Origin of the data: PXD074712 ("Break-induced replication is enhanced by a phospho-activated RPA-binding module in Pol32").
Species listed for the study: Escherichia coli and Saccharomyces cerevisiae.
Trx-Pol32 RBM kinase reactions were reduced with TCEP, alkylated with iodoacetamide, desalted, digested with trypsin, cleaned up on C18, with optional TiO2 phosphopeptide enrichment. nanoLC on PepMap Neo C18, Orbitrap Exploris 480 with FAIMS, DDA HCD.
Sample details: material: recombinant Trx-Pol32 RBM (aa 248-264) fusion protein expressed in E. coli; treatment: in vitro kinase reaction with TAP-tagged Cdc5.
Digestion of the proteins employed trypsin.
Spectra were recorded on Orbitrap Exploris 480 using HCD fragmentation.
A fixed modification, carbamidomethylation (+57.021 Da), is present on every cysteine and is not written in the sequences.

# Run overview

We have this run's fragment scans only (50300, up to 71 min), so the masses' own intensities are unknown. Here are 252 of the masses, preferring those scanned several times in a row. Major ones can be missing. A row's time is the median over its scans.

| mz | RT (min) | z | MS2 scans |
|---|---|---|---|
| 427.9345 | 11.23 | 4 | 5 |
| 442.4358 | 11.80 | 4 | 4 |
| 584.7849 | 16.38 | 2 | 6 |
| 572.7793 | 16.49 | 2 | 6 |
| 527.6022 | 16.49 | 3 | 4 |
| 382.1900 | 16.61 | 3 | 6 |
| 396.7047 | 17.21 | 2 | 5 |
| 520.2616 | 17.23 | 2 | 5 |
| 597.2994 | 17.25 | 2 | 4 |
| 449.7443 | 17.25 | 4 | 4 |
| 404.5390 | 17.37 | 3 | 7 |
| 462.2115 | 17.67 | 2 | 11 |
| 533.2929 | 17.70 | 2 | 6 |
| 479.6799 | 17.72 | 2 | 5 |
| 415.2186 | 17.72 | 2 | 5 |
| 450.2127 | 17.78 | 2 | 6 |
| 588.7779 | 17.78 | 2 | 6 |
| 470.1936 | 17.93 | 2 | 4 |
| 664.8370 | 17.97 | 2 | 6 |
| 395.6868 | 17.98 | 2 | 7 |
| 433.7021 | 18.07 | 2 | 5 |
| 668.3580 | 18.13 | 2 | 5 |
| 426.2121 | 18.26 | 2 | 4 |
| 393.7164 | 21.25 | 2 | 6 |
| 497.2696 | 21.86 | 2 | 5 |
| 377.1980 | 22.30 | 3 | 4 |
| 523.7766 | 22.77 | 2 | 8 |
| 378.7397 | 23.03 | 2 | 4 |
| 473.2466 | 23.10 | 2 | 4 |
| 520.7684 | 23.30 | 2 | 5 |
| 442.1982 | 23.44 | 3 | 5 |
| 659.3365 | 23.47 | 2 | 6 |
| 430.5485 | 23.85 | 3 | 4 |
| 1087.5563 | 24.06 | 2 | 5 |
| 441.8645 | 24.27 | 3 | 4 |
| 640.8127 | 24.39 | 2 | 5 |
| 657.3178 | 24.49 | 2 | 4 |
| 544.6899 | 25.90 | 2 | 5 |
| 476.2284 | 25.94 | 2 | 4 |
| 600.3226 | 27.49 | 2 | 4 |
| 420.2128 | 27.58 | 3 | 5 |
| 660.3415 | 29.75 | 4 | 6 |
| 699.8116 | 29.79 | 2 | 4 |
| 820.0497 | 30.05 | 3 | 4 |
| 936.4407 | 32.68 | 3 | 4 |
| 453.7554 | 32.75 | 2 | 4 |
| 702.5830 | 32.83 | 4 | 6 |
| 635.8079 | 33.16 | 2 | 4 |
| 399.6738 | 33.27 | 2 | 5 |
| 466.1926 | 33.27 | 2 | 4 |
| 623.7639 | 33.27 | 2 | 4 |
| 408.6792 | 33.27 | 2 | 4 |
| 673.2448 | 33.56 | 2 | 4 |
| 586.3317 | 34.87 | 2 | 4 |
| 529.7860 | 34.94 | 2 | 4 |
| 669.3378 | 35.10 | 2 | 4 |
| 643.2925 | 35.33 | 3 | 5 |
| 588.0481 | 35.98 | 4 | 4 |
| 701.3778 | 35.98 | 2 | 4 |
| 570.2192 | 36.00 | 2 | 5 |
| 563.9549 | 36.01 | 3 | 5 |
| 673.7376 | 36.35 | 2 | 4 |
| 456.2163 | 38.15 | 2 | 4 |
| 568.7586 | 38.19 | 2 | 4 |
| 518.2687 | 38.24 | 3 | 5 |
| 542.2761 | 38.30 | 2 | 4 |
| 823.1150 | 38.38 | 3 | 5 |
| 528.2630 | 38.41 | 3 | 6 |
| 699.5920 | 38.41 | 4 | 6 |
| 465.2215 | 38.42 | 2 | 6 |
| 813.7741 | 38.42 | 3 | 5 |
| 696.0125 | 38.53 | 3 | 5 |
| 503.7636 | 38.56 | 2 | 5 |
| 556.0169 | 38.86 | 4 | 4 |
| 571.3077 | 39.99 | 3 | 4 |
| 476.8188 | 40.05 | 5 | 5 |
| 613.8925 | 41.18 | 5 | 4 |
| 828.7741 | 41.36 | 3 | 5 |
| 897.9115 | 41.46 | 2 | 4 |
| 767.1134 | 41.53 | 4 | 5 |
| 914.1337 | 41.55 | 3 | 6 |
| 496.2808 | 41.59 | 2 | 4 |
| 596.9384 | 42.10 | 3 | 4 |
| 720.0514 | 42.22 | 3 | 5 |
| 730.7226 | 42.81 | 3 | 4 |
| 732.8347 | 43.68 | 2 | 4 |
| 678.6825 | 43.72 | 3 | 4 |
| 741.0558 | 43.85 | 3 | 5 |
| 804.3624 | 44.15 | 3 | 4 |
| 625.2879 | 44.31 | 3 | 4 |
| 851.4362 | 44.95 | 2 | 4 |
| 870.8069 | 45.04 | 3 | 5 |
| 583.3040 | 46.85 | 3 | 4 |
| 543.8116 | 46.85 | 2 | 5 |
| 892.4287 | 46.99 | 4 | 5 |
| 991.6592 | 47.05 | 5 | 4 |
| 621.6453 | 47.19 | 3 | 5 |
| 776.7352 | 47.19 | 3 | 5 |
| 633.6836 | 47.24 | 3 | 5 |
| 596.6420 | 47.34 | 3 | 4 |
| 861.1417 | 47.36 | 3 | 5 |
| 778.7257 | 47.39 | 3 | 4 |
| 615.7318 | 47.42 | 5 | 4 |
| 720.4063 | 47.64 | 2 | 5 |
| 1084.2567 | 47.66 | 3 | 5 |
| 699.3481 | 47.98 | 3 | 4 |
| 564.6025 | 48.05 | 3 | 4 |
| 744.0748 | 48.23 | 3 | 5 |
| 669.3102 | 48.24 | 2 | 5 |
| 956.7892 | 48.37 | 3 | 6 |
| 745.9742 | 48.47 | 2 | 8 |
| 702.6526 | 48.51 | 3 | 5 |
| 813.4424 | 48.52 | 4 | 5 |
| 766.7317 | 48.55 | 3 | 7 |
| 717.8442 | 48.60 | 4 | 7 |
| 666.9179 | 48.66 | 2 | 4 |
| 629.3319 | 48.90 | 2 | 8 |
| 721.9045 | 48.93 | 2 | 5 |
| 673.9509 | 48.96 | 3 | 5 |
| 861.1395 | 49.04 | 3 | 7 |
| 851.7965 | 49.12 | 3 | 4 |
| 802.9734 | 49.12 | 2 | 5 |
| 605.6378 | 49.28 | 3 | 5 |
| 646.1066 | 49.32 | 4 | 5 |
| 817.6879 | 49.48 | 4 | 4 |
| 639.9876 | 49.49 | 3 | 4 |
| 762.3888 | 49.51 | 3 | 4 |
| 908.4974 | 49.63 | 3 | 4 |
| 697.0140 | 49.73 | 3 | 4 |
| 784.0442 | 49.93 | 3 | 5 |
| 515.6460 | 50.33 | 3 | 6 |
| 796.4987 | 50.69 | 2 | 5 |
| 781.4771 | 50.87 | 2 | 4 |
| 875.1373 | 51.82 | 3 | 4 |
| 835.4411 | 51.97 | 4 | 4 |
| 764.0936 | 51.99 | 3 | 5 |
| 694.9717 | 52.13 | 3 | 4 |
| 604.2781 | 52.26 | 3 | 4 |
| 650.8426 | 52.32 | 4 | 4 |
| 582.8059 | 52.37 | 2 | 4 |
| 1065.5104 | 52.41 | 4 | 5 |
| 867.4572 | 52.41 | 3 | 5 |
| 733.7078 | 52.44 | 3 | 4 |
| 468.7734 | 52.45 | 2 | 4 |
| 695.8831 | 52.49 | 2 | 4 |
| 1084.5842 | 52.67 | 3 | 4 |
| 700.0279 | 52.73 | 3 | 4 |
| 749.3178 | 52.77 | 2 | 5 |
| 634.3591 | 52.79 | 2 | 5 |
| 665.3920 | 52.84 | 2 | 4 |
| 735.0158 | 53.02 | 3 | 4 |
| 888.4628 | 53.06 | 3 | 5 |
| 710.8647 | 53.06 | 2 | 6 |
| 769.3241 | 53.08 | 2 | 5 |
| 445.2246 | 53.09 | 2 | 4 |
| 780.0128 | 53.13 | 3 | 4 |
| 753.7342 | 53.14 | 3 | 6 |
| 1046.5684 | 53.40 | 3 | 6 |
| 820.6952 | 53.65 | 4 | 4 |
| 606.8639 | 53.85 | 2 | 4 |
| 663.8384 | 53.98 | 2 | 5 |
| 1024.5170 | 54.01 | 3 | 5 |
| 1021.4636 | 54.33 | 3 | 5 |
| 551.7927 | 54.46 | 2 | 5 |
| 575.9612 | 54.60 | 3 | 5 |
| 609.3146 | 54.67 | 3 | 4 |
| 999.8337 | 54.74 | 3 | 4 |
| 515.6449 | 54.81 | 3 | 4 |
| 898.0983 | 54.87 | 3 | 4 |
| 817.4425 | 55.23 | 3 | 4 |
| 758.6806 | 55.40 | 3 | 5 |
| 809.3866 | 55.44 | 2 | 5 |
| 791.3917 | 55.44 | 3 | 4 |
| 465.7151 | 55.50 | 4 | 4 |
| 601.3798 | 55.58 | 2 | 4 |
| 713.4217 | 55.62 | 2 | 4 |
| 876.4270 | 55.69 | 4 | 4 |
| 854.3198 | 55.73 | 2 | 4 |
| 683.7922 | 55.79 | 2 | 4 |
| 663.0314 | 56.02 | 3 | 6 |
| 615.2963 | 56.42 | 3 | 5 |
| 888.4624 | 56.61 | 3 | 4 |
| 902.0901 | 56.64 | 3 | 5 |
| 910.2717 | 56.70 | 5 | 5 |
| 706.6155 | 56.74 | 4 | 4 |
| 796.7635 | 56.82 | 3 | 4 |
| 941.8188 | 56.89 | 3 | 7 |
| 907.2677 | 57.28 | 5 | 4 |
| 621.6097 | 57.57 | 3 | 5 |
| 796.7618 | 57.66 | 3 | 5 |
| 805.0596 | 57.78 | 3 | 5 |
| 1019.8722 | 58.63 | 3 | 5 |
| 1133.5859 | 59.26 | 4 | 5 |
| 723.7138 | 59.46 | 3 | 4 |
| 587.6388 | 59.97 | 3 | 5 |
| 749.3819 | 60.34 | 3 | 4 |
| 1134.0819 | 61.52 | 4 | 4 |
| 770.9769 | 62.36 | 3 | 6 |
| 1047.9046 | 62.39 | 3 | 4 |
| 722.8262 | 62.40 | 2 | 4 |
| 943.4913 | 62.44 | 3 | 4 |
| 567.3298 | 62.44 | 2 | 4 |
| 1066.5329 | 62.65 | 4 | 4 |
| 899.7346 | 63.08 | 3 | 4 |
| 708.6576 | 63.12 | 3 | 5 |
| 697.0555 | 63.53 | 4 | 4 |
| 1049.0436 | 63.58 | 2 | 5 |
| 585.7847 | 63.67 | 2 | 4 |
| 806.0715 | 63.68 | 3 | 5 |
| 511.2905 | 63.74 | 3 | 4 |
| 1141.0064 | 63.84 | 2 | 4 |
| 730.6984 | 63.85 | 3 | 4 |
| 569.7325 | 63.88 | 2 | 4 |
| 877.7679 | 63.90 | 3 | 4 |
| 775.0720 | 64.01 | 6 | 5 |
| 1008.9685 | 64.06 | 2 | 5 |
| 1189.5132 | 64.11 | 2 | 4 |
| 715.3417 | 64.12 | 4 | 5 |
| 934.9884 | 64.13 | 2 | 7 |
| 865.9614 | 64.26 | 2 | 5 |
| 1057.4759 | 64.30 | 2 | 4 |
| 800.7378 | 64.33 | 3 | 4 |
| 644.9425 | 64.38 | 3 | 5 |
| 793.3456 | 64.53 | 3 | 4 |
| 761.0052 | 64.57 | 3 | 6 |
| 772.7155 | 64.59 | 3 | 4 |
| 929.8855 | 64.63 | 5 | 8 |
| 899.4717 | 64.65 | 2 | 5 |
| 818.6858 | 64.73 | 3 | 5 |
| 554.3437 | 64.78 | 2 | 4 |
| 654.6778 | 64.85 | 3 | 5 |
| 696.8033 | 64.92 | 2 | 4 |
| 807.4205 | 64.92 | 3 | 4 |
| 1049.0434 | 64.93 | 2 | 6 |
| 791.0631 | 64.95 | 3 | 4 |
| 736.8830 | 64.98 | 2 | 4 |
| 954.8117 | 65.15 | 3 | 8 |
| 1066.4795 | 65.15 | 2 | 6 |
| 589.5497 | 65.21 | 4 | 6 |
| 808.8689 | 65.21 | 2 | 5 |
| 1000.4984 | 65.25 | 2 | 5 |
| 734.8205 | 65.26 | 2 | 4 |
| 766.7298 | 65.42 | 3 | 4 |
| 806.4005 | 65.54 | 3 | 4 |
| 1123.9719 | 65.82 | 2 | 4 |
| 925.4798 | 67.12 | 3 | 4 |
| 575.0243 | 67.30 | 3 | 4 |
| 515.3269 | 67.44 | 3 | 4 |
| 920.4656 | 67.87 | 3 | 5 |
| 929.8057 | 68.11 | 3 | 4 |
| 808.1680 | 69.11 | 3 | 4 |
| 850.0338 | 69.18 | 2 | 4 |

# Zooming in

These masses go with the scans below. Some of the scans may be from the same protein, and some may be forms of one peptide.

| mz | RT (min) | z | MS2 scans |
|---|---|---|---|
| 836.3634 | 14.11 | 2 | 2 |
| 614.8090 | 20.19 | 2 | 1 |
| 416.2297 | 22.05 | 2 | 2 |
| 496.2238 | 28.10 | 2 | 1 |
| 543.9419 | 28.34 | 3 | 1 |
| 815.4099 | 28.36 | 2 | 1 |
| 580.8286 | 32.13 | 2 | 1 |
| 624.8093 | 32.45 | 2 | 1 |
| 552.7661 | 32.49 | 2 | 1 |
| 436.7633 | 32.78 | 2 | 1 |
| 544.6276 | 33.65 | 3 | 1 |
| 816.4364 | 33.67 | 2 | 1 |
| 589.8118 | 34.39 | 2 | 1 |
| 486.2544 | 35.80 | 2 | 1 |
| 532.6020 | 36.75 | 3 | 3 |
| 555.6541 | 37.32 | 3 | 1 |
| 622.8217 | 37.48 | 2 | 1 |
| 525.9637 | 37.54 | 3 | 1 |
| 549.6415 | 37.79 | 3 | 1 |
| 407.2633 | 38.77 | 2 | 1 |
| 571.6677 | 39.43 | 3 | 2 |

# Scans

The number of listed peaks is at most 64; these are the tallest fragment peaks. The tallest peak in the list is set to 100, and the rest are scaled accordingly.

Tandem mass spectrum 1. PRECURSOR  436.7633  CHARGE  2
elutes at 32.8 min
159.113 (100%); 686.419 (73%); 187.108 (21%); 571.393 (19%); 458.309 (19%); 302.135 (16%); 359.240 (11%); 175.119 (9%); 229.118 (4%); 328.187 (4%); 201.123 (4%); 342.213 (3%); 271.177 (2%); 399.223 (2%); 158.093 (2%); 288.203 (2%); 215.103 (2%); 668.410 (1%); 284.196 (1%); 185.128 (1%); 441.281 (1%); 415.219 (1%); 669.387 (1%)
Labelled peaks: 158.09 (y1-NH3); 159.11 (a2); 175.12 (y1); 185.13 (internal-AL); 187.11 (b2); 201.12 (internal-DL-CO); 215.10 (internal-VD); 229.12 (internal-DL); 271.18 (y2-NH3); 284.20 (internal-LVA); 288.20 (y2); 302.14 (b3); 328.19 (internal-VDL); 342.21 (y3-NH3); 359.24 (y3); 399.22 (internal-DLVA); 415.22 (b4); 441.28 (y4-NH3); 458.31 (y4); 571.39 (y5); 668.41 (y6-H2O); 669.39 (y6-NH3); 686.42 (y6)
Plausible peptides:
#1 SVDLVALR (prob. 99%)

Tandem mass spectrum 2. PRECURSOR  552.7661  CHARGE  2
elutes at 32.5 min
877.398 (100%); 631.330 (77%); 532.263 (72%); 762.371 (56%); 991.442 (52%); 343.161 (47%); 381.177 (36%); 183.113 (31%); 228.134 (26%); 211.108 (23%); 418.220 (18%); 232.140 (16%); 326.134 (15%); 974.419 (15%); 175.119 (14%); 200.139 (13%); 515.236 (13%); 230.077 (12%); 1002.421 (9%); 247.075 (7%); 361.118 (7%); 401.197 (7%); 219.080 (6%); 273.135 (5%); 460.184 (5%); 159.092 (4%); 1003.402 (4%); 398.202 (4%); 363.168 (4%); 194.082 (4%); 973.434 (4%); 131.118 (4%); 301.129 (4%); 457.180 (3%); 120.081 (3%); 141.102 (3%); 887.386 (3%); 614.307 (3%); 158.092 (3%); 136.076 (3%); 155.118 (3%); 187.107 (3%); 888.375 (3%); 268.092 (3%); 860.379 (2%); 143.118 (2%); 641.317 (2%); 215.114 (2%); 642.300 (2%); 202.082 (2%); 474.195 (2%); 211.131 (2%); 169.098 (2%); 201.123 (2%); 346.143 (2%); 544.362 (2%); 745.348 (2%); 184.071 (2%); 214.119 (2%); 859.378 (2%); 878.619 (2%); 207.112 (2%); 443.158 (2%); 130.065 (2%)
Labelled peaks: 158.09 (y1-NH3); 159.09 (immonium W); 175.12 (y1); 200.14 (a2); 202.08 (internal-ND-CO); 211.11 (b2-NH3); 214.12 (internal-VN); 215.11 (y2-NH3); 219.08 (internal-DM-CO); 228.13 (b2); 230.08 (internal-ND); 232.14 (y2); 247.08 (internal-DM); 273.14 (internal-NW-CO); 301.13 (internal-NW); 326.13 (b3-NH3); 343.16 (b3); 346.14 (internal-DMV); 361.12 (internal-NDM); 401.20 (y3-NH3); 418.22 (y3); 457.18 (b4-NH3); 460.18 (internal-NDMV); 515.24 (y4-NH3); 532.26 (y4); 614.31 (y5-NH3); 631.33 (y5); 745.35 (y6-NH3); 762.37 (y6); 860.38 (y7-NH3); 877.40 (y7); 973.43 (y8-H2O); 974.42 (y8-NH3); 991.44 (y8)
Plausible peptides:
#1 LNDMVNWGR (prob. 99%)

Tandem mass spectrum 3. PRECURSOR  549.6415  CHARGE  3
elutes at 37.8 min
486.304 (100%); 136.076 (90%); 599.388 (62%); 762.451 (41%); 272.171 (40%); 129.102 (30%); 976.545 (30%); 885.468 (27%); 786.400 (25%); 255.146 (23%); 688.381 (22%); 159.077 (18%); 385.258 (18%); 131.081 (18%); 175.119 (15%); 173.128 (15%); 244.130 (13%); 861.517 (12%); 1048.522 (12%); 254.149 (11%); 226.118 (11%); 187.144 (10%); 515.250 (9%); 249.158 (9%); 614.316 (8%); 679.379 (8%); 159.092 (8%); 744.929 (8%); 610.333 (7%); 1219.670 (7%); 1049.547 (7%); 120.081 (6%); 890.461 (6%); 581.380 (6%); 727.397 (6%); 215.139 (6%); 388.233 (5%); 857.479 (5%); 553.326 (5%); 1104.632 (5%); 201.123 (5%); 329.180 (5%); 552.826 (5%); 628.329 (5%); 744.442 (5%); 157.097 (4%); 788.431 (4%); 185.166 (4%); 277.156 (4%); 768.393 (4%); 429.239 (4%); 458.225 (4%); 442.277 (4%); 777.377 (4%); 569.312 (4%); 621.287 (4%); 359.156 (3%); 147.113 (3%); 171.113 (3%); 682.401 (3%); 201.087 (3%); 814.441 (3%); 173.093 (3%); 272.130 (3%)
Labelled peaks: 129.10 (internal-GV-CO); 131.08 (a2); 136.08 (immonium Y); 157.10 (internal-GV); 159.08 (b2); 171.11 (internal-LG); 173.13 (internal-SL-CO); 175.12 (y1); 187.14 (internal-LT-CO); 201.12 (internal-SL); 215.14 (internal-LT); 244.13 (internal-DK); 249.16 (internal-YL-CO); 254.15 (b3-H2O); 255.15 (y2-NH3); 272.17 (y2); 277.16 (internal-YL); 329.18 (b4); 359.16 (internal-DKD); 385.26 (y3); 458.23 (internal-VDKD); 486.30 (y4); 552.83 (y9++); 553.33 (y9++ isotope); 581.38 (y5-H2O); 599.39 (y5); 610.33 (y10++); 679.38 (b13-H2O++); 688.38 (b13++); 744.44 (y6-H2O); 744.93 (y13++); 762.45 (y6); 768.39 (b8-H2O); 786.40 (b8); 788.43 (y14++); 857.48 (a9); 861.52 (y7); 885.47 (b9); 976.55 (y8); 1048.52 (b10); 1104.63 (y9); 1219.67 (y10)
Plausible peptides:
#1 ASLGVDKDVYLTIPR (prob. 99%)

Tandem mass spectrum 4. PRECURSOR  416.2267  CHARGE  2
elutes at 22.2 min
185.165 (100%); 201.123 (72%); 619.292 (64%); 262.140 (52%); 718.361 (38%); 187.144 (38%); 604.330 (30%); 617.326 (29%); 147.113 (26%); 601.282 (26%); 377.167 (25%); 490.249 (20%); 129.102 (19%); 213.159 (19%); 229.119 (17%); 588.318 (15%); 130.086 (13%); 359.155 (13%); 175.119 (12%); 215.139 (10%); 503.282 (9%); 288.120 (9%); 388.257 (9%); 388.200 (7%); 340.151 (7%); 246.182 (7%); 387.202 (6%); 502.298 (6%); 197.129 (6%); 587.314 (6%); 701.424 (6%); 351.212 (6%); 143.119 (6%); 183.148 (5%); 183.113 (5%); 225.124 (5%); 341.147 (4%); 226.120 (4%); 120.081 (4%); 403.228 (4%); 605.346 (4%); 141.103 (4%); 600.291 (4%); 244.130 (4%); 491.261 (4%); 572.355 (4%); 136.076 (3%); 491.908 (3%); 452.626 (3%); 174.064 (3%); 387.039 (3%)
Labelled peaks: 129.10 (y1-H2O); 130.09 (y1-NH3); 147.11 (y1); 185.17 (a2); 201.12 (internal-VE-CO); 213.16 (b2); 229.12 (internal-VE); 244.13 (y2-H2O); 262.14 (y2); 359.16 (y3-H2O); 377.17 (y3); 490.25 (y4); 601.28 (y5-H2O); 619.29 (y5); 718.36 (y6)
Plausible peptides:
#1 LVELDDK (prob. 99%)

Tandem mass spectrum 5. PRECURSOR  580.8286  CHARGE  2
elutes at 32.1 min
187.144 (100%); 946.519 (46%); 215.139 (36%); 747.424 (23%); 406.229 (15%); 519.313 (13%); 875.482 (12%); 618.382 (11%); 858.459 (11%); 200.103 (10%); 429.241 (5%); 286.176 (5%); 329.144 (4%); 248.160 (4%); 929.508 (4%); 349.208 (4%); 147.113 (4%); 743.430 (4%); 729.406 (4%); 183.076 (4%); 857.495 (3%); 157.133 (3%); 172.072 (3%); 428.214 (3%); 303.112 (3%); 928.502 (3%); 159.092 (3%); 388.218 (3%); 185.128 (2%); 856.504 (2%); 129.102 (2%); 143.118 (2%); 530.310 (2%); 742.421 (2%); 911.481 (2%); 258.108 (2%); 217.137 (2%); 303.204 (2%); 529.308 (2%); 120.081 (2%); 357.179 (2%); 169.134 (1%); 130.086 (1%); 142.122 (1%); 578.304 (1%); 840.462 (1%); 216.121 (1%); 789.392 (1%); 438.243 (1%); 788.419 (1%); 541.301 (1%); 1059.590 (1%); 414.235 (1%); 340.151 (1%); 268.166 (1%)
Labelled peaks: 129.10 (y1-H2O); 130.09 (y1-NH3); 147.11 (y1); 157.13 (internal-LA-CO); 185.13 (internal-LA); 187.14 (a2); 200.10 (internal-AQ); 215.14 (b2); 248.16 (y2); 258.11 (internal-QE); 268.17 (b3-H2O); 286.18 (b3); 329.14 (internal-AQE); 349.21 (y3); 357.18 (internal-QEV); 388.22 (y4-H2O); 406.23 (y4); 414.24 (b4); 428.21 (internal-AQEV); 429.24 (y8-H2O++); 438.24 (y8++); 519.31 (y5); 530.31 (y10++); 618.38 (y6); 747.42 (y7); 858.46 (y8-NH3); 875.48 (y8); 928.50 (y9-H2O); 946.52 (y9)
Plausible peptides:
#1 TLAQEVLGTTK (prob. 99%)

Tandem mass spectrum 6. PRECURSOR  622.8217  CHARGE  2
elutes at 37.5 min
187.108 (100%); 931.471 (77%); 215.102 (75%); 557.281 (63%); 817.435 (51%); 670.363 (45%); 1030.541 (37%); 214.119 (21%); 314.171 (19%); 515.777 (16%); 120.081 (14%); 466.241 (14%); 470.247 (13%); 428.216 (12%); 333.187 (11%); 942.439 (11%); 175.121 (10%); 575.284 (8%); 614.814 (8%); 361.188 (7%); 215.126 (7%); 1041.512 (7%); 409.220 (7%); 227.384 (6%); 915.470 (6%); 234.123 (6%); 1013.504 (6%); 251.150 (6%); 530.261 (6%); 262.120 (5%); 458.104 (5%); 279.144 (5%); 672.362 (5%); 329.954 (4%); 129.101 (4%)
Labelled peaks: 120.08 (immonium F); 175.12 (y1); 187.11 (a2); 214.12 (internal-VN); 215.10 (b2); 234.12 (internal-NF-CO); 262.12 (internal-NF); 279.14 (y5++); 314.17 (b3); 333.19 (y3); 361.19 (internal-VNF); 409.22 (y7++); 428.22 (b4); 466.24 (y8++); 470.25 (y4); 515.78 (y9++); 557.28 (y5); 575.28 (b5); 670.36 (y6); 817.44 (y7); 931.47 (y8); 1013.50 (y9-NH3); 1030.54 (y9)
Plausible peptides:
#1 DVVNFISHGTR (prob. 99%)

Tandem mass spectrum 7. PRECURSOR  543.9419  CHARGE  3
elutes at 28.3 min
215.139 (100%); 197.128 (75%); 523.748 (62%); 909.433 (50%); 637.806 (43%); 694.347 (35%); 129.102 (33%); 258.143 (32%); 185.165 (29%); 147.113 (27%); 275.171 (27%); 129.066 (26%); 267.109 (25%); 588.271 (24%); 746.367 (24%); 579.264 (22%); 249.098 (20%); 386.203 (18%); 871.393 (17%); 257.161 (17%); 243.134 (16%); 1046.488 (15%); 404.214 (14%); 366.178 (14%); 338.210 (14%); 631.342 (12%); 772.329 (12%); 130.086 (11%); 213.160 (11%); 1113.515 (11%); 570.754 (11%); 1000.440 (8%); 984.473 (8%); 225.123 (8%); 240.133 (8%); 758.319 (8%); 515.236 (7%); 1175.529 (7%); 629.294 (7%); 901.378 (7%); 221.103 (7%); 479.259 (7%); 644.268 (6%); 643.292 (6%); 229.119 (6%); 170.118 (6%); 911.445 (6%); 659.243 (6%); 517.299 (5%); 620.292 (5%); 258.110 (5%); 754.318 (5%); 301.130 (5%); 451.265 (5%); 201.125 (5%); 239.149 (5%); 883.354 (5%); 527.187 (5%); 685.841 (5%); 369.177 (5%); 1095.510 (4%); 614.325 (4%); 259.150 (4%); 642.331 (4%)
Labelled peaks: 129.10 (y1-H2O); 130.09 (y1-NH3); 147.11 (y1); 185.17 (internal-LV-CO); 201.13 (internal-VE-CO); 213.16 (internal-LV); 215.14 (a2); 225.12 (b2-H2O); 229.12 (internal-VE); 243.13 (b2); 249.10 (internal-EH-H2O); 257.16 (y2-H2O); 258.11 (internal-EQ); 258.14 (y2-NH3); 259.15 (y4++); 267.11 (internal-EH); 275.17 (y2); 301.13 (internal-HY); 338.21 (b3-H2O); 366.18 (internal-VEH); 386.20 (y3-H2O); 404.21 (y3); 479.26 (internal-LVEH); 515.24 (y8-NH3++); 517.30 (y4); 523.75 (y8++); 579.26 (y9-H2O++); 588.27 (y9++); 629.29 (y10-NH3++); 631.34 (y5); 637.81 (y10++); 685.84 (y11-NH3++); 694.35 (y11++); 746.37 (y6); 909.43 (y7); 1046.49 (y8); 1095.51 (b9-H2O); 1113.52 (b9); 1175.53 (y9)
Plausible peptides:
#1 EILVEHYDNIEQK (prob. 99%)

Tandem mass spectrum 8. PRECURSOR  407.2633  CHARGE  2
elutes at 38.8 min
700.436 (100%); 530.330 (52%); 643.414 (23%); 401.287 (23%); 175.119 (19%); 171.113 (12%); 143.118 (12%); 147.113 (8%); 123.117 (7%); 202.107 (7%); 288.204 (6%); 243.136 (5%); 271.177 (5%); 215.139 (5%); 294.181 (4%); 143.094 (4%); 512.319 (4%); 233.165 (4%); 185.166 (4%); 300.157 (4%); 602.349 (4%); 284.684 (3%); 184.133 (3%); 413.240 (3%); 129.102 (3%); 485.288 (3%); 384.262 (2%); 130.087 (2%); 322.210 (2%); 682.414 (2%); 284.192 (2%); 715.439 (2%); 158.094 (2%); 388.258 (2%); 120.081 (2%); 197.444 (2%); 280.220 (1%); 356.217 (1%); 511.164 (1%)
Labelled peaks: 143.12 (a2); 158.09 (y1-NH3); 171.11 (b2); 175.12 (y1); 215.14 (internal-IE-CO); 243.14 (internal-IE); 271.18 (y2-NH3); 288.20 (y2); 300.16 (internal-GIE); 322.21 (y5++); 356.22 (internal-IEL); 384.26 (y3-NH3); 401.29 (y3); 413.24 (b4); 512.32 (y4-H2O); 530.33 (y4); 643.41 (y5); 700.44 (y6)
Plausible peptides:
#1 LGIELLR (prob. 99%)

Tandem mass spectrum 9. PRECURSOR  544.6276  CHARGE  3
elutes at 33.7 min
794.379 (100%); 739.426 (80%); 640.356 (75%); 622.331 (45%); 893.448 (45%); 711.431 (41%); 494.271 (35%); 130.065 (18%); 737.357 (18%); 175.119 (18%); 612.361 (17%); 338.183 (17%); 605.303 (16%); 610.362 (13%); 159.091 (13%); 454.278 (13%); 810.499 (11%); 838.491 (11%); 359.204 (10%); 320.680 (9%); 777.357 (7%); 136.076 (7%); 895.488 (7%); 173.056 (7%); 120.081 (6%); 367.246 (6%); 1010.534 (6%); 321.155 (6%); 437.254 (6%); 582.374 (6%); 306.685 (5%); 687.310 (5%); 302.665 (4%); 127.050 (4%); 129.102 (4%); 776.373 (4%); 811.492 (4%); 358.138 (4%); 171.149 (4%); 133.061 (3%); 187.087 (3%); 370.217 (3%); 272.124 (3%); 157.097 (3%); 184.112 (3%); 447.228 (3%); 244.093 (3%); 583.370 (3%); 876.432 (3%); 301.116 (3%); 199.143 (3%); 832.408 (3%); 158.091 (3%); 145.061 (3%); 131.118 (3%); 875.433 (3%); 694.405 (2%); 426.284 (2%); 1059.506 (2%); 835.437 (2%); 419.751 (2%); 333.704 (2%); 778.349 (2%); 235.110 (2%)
Labelled peaks: 129.10 (internal-VG-CO); 136.08 (immonium Y); 145.06 (internal-GD-CO); 157.10 (internal-VG); 158.09 (y1-NH3); 159.09 (immonium W); 171.15 (internal-VV-CO); 173.06 (internal-GD); 175.12 (y1); 199.14 (internal-VV); 244.09 (internal-DQ); 272.12 (internal-VGD); 301.12 (internal-GDQ); 320.68 (b5++); 321.16 (y2-NH3); 338.18 (y2); 358.14 (internal-GDQG); 367.25 (b3); 370.22 (b6++); 419.75 (b7++); 426.28 (a4); 437.25 (y3); 447.23 (y8++); 454.28 (b4); 494.27 (y4); 605.30 (y5-NH3); 612.36 (a5); 622.33 (y5); 640.36 (b5); 711.43 (a6); 737.36 (y6); 739.43 (b6); 776.37 (y7-H2O); 777.36 (y7-NH3); 794.38 (y7); 810.50 (a7); 838.49 (b7); 875.43 (y8-H2O); 893.45 (y8); 1010.53 (b9)
Plausible peptides:
#1 RPLSWVVGDQGVYR (prob. 99%)

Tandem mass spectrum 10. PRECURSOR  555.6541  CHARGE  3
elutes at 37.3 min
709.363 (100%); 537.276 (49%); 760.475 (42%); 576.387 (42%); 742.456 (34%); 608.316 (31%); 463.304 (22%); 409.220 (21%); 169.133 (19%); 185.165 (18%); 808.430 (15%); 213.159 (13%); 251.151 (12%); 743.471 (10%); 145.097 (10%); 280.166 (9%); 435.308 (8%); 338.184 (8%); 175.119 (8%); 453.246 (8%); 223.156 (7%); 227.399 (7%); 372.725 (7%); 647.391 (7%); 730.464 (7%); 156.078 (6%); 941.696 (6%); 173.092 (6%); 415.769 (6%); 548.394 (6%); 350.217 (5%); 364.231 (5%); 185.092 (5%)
Labelled peaks: 145.10 (internal-TA-CO); 173.09 (internal-TA); 175.12 (y1); 185.09 (internal-PS); 185.17 (a2); 213.16 (b2); 223.16 (internal-LH-CO); 251.15 (internal-LH); 338.18 (y2); 350.22 (internal-VLH); 409.22 (y3); 435.31 (a4); 453.25 (y8++); 463.30 (b4); 537.28 (y4); 548.39 (a5); 576.39 (b5); 608.32 (y5); 709.36 (y6); 742.46 (b7-H2O); 760.48 (b7); 808.43 (y7)
Plausible peptides:
#1 IVLHLPSPVTAQAYR (prob. 99%)

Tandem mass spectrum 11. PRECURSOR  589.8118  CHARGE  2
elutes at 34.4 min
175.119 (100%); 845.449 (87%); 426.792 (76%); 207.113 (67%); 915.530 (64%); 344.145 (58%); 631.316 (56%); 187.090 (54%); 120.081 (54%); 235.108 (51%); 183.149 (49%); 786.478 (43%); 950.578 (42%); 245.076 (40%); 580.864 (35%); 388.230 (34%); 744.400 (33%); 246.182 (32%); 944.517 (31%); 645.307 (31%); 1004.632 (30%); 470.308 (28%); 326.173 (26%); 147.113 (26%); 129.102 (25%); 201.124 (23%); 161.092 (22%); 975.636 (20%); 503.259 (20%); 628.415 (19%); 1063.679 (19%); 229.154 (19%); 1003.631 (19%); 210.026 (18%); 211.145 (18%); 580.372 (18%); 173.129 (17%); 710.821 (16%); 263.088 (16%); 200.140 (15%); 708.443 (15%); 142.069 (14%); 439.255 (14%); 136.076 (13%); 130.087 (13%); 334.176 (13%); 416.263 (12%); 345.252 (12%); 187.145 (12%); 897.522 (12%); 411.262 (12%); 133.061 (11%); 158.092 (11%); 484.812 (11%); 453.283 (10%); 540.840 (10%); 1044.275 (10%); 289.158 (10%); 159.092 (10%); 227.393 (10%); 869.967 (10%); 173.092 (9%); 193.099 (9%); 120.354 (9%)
Labelled peaks: 120.08 (immonium F); 158.09 (y1-NH3); 175.12 (y1); 207.11 (a2); 235.11 (b2); 334.18 (b3); 388.23 (y4); 503.26 (y5); 631.32 (y6); 744.40 (y7); 845.45 (y8); 944.52 (y9)
Plausible peptides:
#1 SFVTLQDVGGR (prob. 99%)

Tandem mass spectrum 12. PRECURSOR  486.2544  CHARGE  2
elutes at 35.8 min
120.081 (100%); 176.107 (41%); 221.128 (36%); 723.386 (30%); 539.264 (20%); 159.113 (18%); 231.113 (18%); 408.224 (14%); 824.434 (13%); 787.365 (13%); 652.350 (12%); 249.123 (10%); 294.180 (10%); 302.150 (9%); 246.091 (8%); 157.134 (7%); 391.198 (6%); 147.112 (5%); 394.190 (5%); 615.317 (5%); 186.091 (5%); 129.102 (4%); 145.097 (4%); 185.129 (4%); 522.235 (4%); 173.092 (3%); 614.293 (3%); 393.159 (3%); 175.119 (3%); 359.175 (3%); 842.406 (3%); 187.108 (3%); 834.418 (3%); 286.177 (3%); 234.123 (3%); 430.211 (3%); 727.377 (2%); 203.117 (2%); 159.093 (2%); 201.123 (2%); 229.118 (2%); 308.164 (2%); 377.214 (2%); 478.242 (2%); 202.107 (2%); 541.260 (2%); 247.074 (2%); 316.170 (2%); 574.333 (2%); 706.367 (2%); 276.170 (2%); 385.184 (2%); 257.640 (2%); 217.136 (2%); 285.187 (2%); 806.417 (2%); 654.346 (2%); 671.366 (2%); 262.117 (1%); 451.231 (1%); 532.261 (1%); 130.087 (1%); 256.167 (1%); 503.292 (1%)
Labelled peaks: 120.08 (immonium F); 129.10 (y1-H2O); 130.09 (y1-NH3); 145.10 (internal-TA-CO); 147.11 (y1); 157.13 (internal-AI-CO); 173.09 (internal-TA); 185.13 (internal-AI); 221.13 (a2); 231.11 (b2-H2O); 234.12 (internal-NF-CO); 246.09 (internal-MN); 249.12 (b2); 262.12 (internal-NF); 276.17 (y2-H2O); 286.18 (internal-TAI); 294.18 (y2); 302.15 (b3-H2O); 316.17 (internal-AIM); 359.18 (internal-IMN); 391.20 (y3-NH3); 393.16 (internal-MNF); 408.22 (y3); 430.21 (internal-AIMN); 522.24 (y4-NH3); 539.26 (y4); 652.35 (y5); 706.37 (y6-NH3); 723.39 (y6); 806.42 (y7-H2O); 824.43 (y7)
Plausible peptides:
#1 FTAIMNFK (prob. 99%)

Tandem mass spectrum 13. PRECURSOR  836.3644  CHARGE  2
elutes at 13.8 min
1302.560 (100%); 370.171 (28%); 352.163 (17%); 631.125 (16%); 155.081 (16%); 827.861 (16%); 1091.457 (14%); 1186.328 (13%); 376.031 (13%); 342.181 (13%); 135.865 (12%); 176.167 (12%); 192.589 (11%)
Labelled peaks: 155.08 (b2); 352.16 (b4-H2O); 370.17 (b4); 827.86 (p-NH3++); 1091.46 (y10); 1302.56 (y12)
Plausible peptides:
#1 PGSQPNSEEQAGGEER (prob. 60%)
#2 something else (prob. 40%)

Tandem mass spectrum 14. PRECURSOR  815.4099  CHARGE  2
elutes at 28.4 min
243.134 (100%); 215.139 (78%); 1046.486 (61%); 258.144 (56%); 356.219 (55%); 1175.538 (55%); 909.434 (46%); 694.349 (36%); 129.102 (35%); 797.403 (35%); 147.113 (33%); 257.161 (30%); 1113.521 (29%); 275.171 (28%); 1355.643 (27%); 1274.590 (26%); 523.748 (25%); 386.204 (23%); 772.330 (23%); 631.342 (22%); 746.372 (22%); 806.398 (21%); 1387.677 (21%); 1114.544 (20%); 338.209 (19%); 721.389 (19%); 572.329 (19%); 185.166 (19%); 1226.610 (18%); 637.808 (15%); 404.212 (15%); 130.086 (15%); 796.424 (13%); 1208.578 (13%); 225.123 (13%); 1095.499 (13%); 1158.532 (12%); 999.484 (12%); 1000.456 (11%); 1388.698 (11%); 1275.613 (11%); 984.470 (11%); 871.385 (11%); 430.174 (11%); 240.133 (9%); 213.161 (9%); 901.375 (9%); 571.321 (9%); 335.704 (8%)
The same neutral mass as scan 7, in a different charge state and at about the same time. Shared peaks include that scan's y5, y6, y7, y8, y8++, y9, y10++ and y11++.
Labelled peaks: 129.10 (y1-H2O); 130.09 (y1-NH3); 147.11 (y1); 185.17 (internal-LV-CO); 213.16 (internal-LV); 215.14 (a2); 225.12 (b2-H2O); 243.13 (b2); 257.16 (y2-H2O); 258.14 (y2-NH3); 275.17 (y2); 338.21 (b3-H2O); 356.22 (b3); 386.20 (y3-H2O); 404.21 (y3); 430.17 (internal-EHY); 523.75 (y8++); 631.34 (y5); 637.81 (y10++); 694.35 (y11++); 721.39 (b6); 746.37 (y6); 806.40 (p-H2O++); 909.43 (y7); 999.48 (b8); 1046.49 (y8); 1095.50 (b9-H2O); 1113.52 (b9); 1175.54 (y9); 1208.58 (b10-H2O); 1226.61 (b10); 1274.59 (y10); 1355.64 (b11); 1387.68 (y11)
Plausible peptides:
#1 EILVEHYDNIEQK (prob. 99%)

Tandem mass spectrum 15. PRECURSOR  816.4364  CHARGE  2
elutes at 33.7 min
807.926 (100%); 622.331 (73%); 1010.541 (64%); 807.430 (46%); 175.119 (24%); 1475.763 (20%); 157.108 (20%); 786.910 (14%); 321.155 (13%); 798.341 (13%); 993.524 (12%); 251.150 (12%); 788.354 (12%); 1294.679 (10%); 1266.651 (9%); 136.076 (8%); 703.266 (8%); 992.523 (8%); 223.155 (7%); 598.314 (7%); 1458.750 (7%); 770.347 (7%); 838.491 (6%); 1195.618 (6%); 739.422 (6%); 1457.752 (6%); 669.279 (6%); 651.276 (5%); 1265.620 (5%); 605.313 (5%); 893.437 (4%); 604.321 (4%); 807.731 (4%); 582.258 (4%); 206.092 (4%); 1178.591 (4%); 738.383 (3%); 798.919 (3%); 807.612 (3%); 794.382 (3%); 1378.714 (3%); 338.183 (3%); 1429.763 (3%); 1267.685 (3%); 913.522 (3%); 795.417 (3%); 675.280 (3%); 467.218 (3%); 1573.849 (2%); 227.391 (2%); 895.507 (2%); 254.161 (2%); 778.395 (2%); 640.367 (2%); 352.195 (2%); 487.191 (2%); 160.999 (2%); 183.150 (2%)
Same neutral mass as scan 9, at another charge and at about the same time. Recurring here: that scan's b6, b7, b9, y1, y2, y5, y7 and y8.
Labelled peaks: 136.08 (immonium Y); 157.11 (y1-H2O); 175.12 (y1); 254.16 (b2); 321.16 (y2-NH3); 338.18 (y2); 598.31 (b11++); 605.31 (y5-NH3); 622.33 (y5); 640.37 (b5); 738.38 (y13++); 739.42 (b6); 794.38 (y7); 807.43 (p-H2O++); 807.93 (p-NH3++); 838.49 (b7); 893.44 (y8); 895.51 (b8); 992.52 (y9); 993.52 (b9-NH3); 1010.54 (b9); 1178.59 (y10); 1195.62 (b11); 1265.62 (y11); 1294.68 (b12); 1378.71 (y12); 1429.76 (a13); 1457.75 (b13); 1458.75 (y13-NH3); 1475.76 (y13)
Plausible peptides:
#1 RPLSWVVGDQGVYR (prob. 99%)

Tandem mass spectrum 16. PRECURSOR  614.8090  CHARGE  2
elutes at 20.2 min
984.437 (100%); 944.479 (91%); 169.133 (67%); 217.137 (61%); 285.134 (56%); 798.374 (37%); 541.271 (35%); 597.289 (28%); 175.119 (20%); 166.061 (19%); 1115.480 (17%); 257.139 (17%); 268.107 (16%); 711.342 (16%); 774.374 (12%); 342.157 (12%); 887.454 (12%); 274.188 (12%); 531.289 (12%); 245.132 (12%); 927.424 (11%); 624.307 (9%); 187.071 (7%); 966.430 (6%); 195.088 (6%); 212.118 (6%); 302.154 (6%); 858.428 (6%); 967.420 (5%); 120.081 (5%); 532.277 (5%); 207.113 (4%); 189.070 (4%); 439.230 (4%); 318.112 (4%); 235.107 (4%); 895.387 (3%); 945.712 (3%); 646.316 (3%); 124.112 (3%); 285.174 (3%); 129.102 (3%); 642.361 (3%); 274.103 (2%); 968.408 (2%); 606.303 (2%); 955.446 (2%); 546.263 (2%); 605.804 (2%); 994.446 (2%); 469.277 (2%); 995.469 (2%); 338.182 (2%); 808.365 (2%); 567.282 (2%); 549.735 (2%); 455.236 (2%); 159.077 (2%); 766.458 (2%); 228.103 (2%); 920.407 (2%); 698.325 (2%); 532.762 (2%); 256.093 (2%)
Labelled peaks: 120.08 (immonium F); 175.12 (y1); 257.14 (a2); 274.19 (y2); 285.13 (b2); 342.16 (b3); 455.24 (b4); 531.29 (y4); 532.76 (y9-NH3++); 541.27 (y9++); 605.80 (p-H2O++); 606.30 (p-H2O++ isotope); 646.32 (y5); 698.33 (b6); 774.37 (y6); 808.37 (b7-H2O); 887.45 (y7); 944.48 (y8)
Plausible peptides:
#1 FHGLQDQEVR (prob. 99%)

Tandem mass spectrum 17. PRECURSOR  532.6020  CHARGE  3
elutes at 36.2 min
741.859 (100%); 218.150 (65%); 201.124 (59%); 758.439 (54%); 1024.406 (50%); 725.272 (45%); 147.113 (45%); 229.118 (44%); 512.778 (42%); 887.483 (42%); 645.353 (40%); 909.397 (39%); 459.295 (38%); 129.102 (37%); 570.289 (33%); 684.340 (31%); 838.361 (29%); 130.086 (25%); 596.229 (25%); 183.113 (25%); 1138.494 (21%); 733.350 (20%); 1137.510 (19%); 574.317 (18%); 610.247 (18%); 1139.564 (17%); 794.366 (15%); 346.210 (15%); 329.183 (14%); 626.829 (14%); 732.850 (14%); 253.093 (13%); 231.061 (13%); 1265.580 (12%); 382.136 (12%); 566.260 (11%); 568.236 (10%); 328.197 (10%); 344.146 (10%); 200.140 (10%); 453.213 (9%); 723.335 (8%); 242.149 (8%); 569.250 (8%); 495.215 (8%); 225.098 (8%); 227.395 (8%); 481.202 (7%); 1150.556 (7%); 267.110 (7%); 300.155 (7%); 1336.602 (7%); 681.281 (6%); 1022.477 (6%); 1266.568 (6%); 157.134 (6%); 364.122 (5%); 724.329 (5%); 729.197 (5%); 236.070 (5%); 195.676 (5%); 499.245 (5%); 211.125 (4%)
Labelled peaks: 129.10 (y1-H2O); 130.09 (y1-NH3); 147.11 (y1); 200.14 (y2-H2O); 201.12 (a2); 218.15 (y2); 225.10 (internal-DH-CO); 229.12 (b2); 231.06 (internal-DD); 242.15 (internal-LQ); 253.09 (internal-DH); 267.11 (internal-HE); 300.16 (internal-IAD); 328.20 (y3-H2O); 329.18 (y3-NH3); 344.15 (b3); 346.21 (y3); 382.14 (internal-DHE); 459.30 (y4); 481.20 (internal-DIDH); 512.78 (y9++); 569.25 (b10++); 570.29 (y10++); 574.32 (y5); 626.83 (y11++); 645.35 (y6); 684.34 (y12++); 732.85 (y13-H2O++); 733.35 (y13-NH3++); 741.86 (y13++); 758.44 (y7); 838.36 (b7); 887.48 (y8); 1022.48 (b9); 1137.51 (b10); 1139.56 (y10)
Plausible peptides:
#1 IDDIDHEIADLQAK (prob. 99%)

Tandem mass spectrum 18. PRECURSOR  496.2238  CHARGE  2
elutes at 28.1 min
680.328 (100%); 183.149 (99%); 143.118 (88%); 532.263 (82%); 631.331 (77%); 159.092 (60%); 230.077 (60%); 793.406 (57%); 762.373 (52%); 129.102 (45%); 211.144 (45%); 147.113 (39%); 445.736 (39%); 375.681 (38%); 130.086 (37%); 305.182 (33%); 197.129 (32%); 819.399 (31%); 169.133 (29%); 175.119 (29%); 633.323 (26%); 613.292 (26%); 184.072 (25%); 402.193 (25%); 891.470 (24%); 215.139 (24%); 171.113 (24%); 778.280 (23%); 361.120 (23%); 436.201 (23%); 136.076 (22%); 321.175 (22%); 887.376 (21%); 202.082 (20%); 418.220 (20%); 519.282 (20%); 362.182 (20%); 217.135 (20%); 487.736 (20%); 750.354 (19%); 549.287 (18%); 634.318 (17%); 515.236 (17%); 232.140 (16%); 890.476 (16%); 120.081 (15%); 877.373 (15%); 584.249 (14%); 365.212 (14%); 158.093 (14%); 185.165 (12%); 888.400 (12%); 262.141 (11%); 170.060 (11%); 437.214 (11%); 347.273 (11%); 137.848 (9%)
Against scan 2, this peptide measures about 113.08 Da lighter. The peaks in common include that scan's y1, y2, y3, y4, y5 and y6. Shifted by that mass: that scan's b3 to 230.08 (b2 here).
Labelled peaks: 158.09 (y1-NH3); 159.09 (immonium W); 175.12 (y1); 202.08 (a2); 230.08 (b2); 232.14 (y2); 361.12 (b3); 418.22 (y3); 515.24 (y4-NH3); 532.26 (y4); 631.33 (y5); 762.37 (y6)
Plausible peptides:
#1 NDMVNWGR (prob. 99%)

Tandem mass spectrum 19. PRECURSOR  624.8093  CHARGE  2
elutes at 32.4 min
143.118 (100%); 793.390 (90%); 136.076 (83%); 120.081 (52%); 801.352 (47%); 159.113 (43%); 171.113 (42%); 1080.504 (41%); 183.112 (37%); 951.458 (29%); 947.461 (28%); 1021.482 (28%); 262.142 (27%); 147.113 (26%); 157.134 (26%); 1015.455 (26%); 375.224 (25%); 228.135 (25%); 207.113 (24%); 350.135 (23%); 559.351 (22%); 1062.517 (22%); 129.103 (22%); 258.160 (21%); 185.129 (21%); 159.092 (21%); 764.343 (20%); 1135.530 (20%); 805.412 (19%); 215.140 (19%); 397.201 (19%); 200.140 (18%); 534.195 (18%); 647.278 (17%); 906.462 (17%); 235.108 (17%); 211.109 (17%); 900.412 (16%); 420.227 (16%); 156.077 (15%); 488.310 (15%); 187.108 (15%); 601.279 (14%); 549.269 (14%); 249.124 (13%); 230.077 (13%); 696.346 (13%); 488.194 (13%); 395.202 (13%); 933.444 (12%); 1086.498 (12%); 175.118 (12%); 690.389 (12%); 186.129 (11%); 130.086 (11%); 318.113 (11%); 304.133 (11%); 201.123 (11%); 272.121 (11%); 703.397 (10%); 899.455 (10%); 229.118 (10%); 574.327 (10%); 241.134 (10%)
Labelled peaks: 129.10 (y1-H2O); 130.09 (y1-NH3); 147.11 (y1); 200.14 (a2); 211.11 (b2-NH3); 228.14 (b2); 262.14 (y2); 375.22 (y3); 488.31 (y4); 559.35 (y5); 690.39 (y6); 805.41 (y7); 906.46 (y8); 1021.48 (y9); 1135.53 (y10)
Plausible peptides:
#1 LNDTDMAIIDK (prob. 99%)

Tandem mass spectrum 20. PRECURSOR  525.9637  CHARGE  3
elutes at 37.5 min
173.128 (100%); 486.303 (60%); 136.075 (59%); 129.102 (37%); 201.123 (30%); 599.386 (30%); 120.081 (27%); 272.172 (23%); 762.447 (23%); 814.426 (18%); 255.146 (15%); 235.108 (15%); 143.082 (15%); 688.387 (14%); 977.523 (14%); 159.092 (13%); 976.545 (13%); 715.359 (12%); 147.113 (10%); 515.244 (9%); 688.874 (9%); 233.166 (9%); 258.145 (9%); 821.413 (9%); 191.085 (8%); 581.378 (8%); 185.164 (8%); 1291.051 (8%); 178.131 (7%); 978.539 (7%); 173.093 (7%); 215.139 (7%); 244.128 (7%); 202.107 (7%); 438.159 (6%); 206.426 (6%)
Compared with scan 3, this peptide measures about 71.03 Da lighter. Recurring here: scan 3's y2, y4, y5, y6 and y8. Shifted by that mass: that scan's b4 to 258.15 (b3 here), b8 to 715.36 (b7 here), b9 to 814.43 (b8 here).
Labelled peaks: 136.08 (immonium Y); 173.13 (a2); 201.12 (b2); 215.14 (internal-LT); 244.13 (internal-DK); 255.15 (y2-NH3); 258.15 (b3); 272.17 (y2); 486.30 (y4); 581.38 (y5-H2O); 599.39 (y5); 688.39 (y12++); 715.36 (b7); 762.45 (y6); 814.43 (b8); 976.55 (y8)
Plausible peptides:
#1 SLGVDKDVYLTIPR (prob. 99%)

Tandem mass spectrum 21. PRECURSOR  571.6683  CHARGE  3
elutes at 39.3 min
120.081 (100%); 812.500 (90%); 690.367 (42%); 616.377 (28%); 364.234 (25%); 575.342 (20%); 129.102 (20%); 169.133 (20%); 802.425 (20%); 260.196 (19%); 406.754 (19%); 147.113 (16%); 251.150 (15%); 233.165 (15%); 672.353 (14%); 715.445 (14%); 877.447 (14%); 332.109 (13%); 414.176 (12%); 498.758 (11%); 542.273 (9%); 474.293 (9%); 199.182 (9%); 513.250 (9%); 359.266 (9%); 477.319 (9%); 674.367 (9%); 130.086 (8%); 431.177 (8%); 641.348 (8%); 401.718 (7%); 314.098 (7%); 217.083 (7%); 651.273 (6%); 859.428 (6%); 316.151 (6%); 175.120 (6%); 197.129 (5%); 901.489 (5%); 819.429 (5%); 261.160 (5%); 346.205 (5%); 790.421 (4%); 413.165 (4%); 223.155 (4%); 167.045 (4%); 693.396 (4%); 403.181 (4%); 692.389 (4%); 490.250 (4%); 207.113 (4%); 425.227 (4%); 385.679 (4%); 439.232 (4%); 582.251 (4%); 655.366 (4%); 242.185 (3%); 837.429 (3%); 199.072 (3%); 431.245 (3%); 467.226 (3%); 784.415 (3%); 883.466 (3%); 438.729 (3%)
Labelled peaks: 120.08 (immonium F); 169.13 (internal-VP-CO); 175.12 (y1); 197.13 (internal-VP); 233.17 (a2); 242.19 (internal-LK); 261.16 (b2); 401.72 (b7++); 406.75 (y7++); 513.25 (internal-PGMQV); 616.38 (y5); 674.37 (b6); 715.45 (y6); 784.42 (b7-H2O); 802.43 (b7); 812.50 (y7); 901.49 (b8)
Plausible peptides:
#1 FLKPGMQVPVSQLIR (prob. 99%)

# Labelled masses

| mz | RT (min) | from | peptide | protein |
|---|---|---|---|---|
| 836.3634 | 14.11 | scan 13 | PGSQPNSEEQAGGEER (uncertain) | clpA, if the peptide is right |
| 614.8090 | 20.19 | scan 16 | FHGLQDQEVR | lysU |
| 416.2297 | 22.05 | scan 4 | LVELDDK | SSE1 |
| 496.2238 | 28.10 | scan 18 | NDMVNWGR | nuoB |
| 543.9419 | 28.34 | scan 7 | EILVEHYDNIEQK | proP |
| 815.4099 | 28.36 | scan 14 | EILVEHYDNIEQK | proP |
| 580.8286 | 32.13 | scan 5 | TLAQEVLGTTK | lysU |
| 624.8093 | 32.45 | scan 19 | LNDTDMAIIDK | prs |
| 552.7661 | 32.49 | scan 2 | LNDMVNWGR | nuoB |
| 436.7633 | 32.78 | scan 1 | SVDLVALR | clpA |
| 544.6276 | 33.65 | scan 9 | RPLSWVVGDQGVYR | nuoB |
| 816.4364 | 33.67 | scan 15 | RPLSWVVGDQGVYR | nuoB |
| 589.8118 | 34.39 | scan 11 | SFVTLQDVGGR | lysU (or a close relative) |
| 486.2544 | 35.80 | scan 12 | FTAIMNFK | EFT1 |
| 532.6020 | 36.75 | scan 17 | IDDIDHEIADLQAK | proP |
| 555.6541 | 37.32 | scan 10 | IVLHLPSPVTAQAYR | EFT1 |
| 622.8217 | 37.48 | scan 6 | DVVNFISHGTR | clpA |
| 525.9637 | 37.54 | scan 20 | SLGVDKDVYLTIPR | dacA |
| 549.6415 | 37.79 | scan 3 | ASLGVDKDVYLTIPR | dacA |
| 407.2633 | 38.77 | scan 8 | LGIELLR | clpA |
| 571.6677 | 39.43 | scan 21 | FLKPGMQVPVSQLIR | dacA |

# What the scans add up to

- Scans 1, 6 and 8: 3 peptides of ATP-dependent Clp protease ATP-binding subunit ClpA (clpA, P0ABI1). These scans cover residues 48-55, 133-143 and 512-518 of its 758 residues. Scan 13 may belong here too.
- Scans 2, 9, 15 and 18: 3 peptides of NADH-quinone oxidoreductase subunit B (nuoB, P0AFC9). These scans cover residues 42-50 and 181-194 of its 220 residues.
- Scans 3, 20 and 21: 3 peptides of D-alanyl-D-alanine carboxypeptidase DacA (dacA, P0AEB4). These scans cover residues 119-133 and 317-331 of its 403 residues.
- Scans 5, 11 and 16: 3 peptides of Lysine--tRNA ligase, heat inducible (lysU, P0A8N6). These scans cover residues 84-94, 157-166 and 300-310 of its 505 residues. 1 of the peptides could also come from a close relative.
- Scans 7, 14 and 17: 2 peptides of Proline/betaine transporter (proP, P0C0L8). These scans cover residues 461-487 of its 500 residues.
- Scans 10 and 12: 2 peptides of Elongation factor 2 (EFT1, P32324, Saccharomyces cerevisiae). These scans cover residues 285-292 and 338-352 of its 842 residues.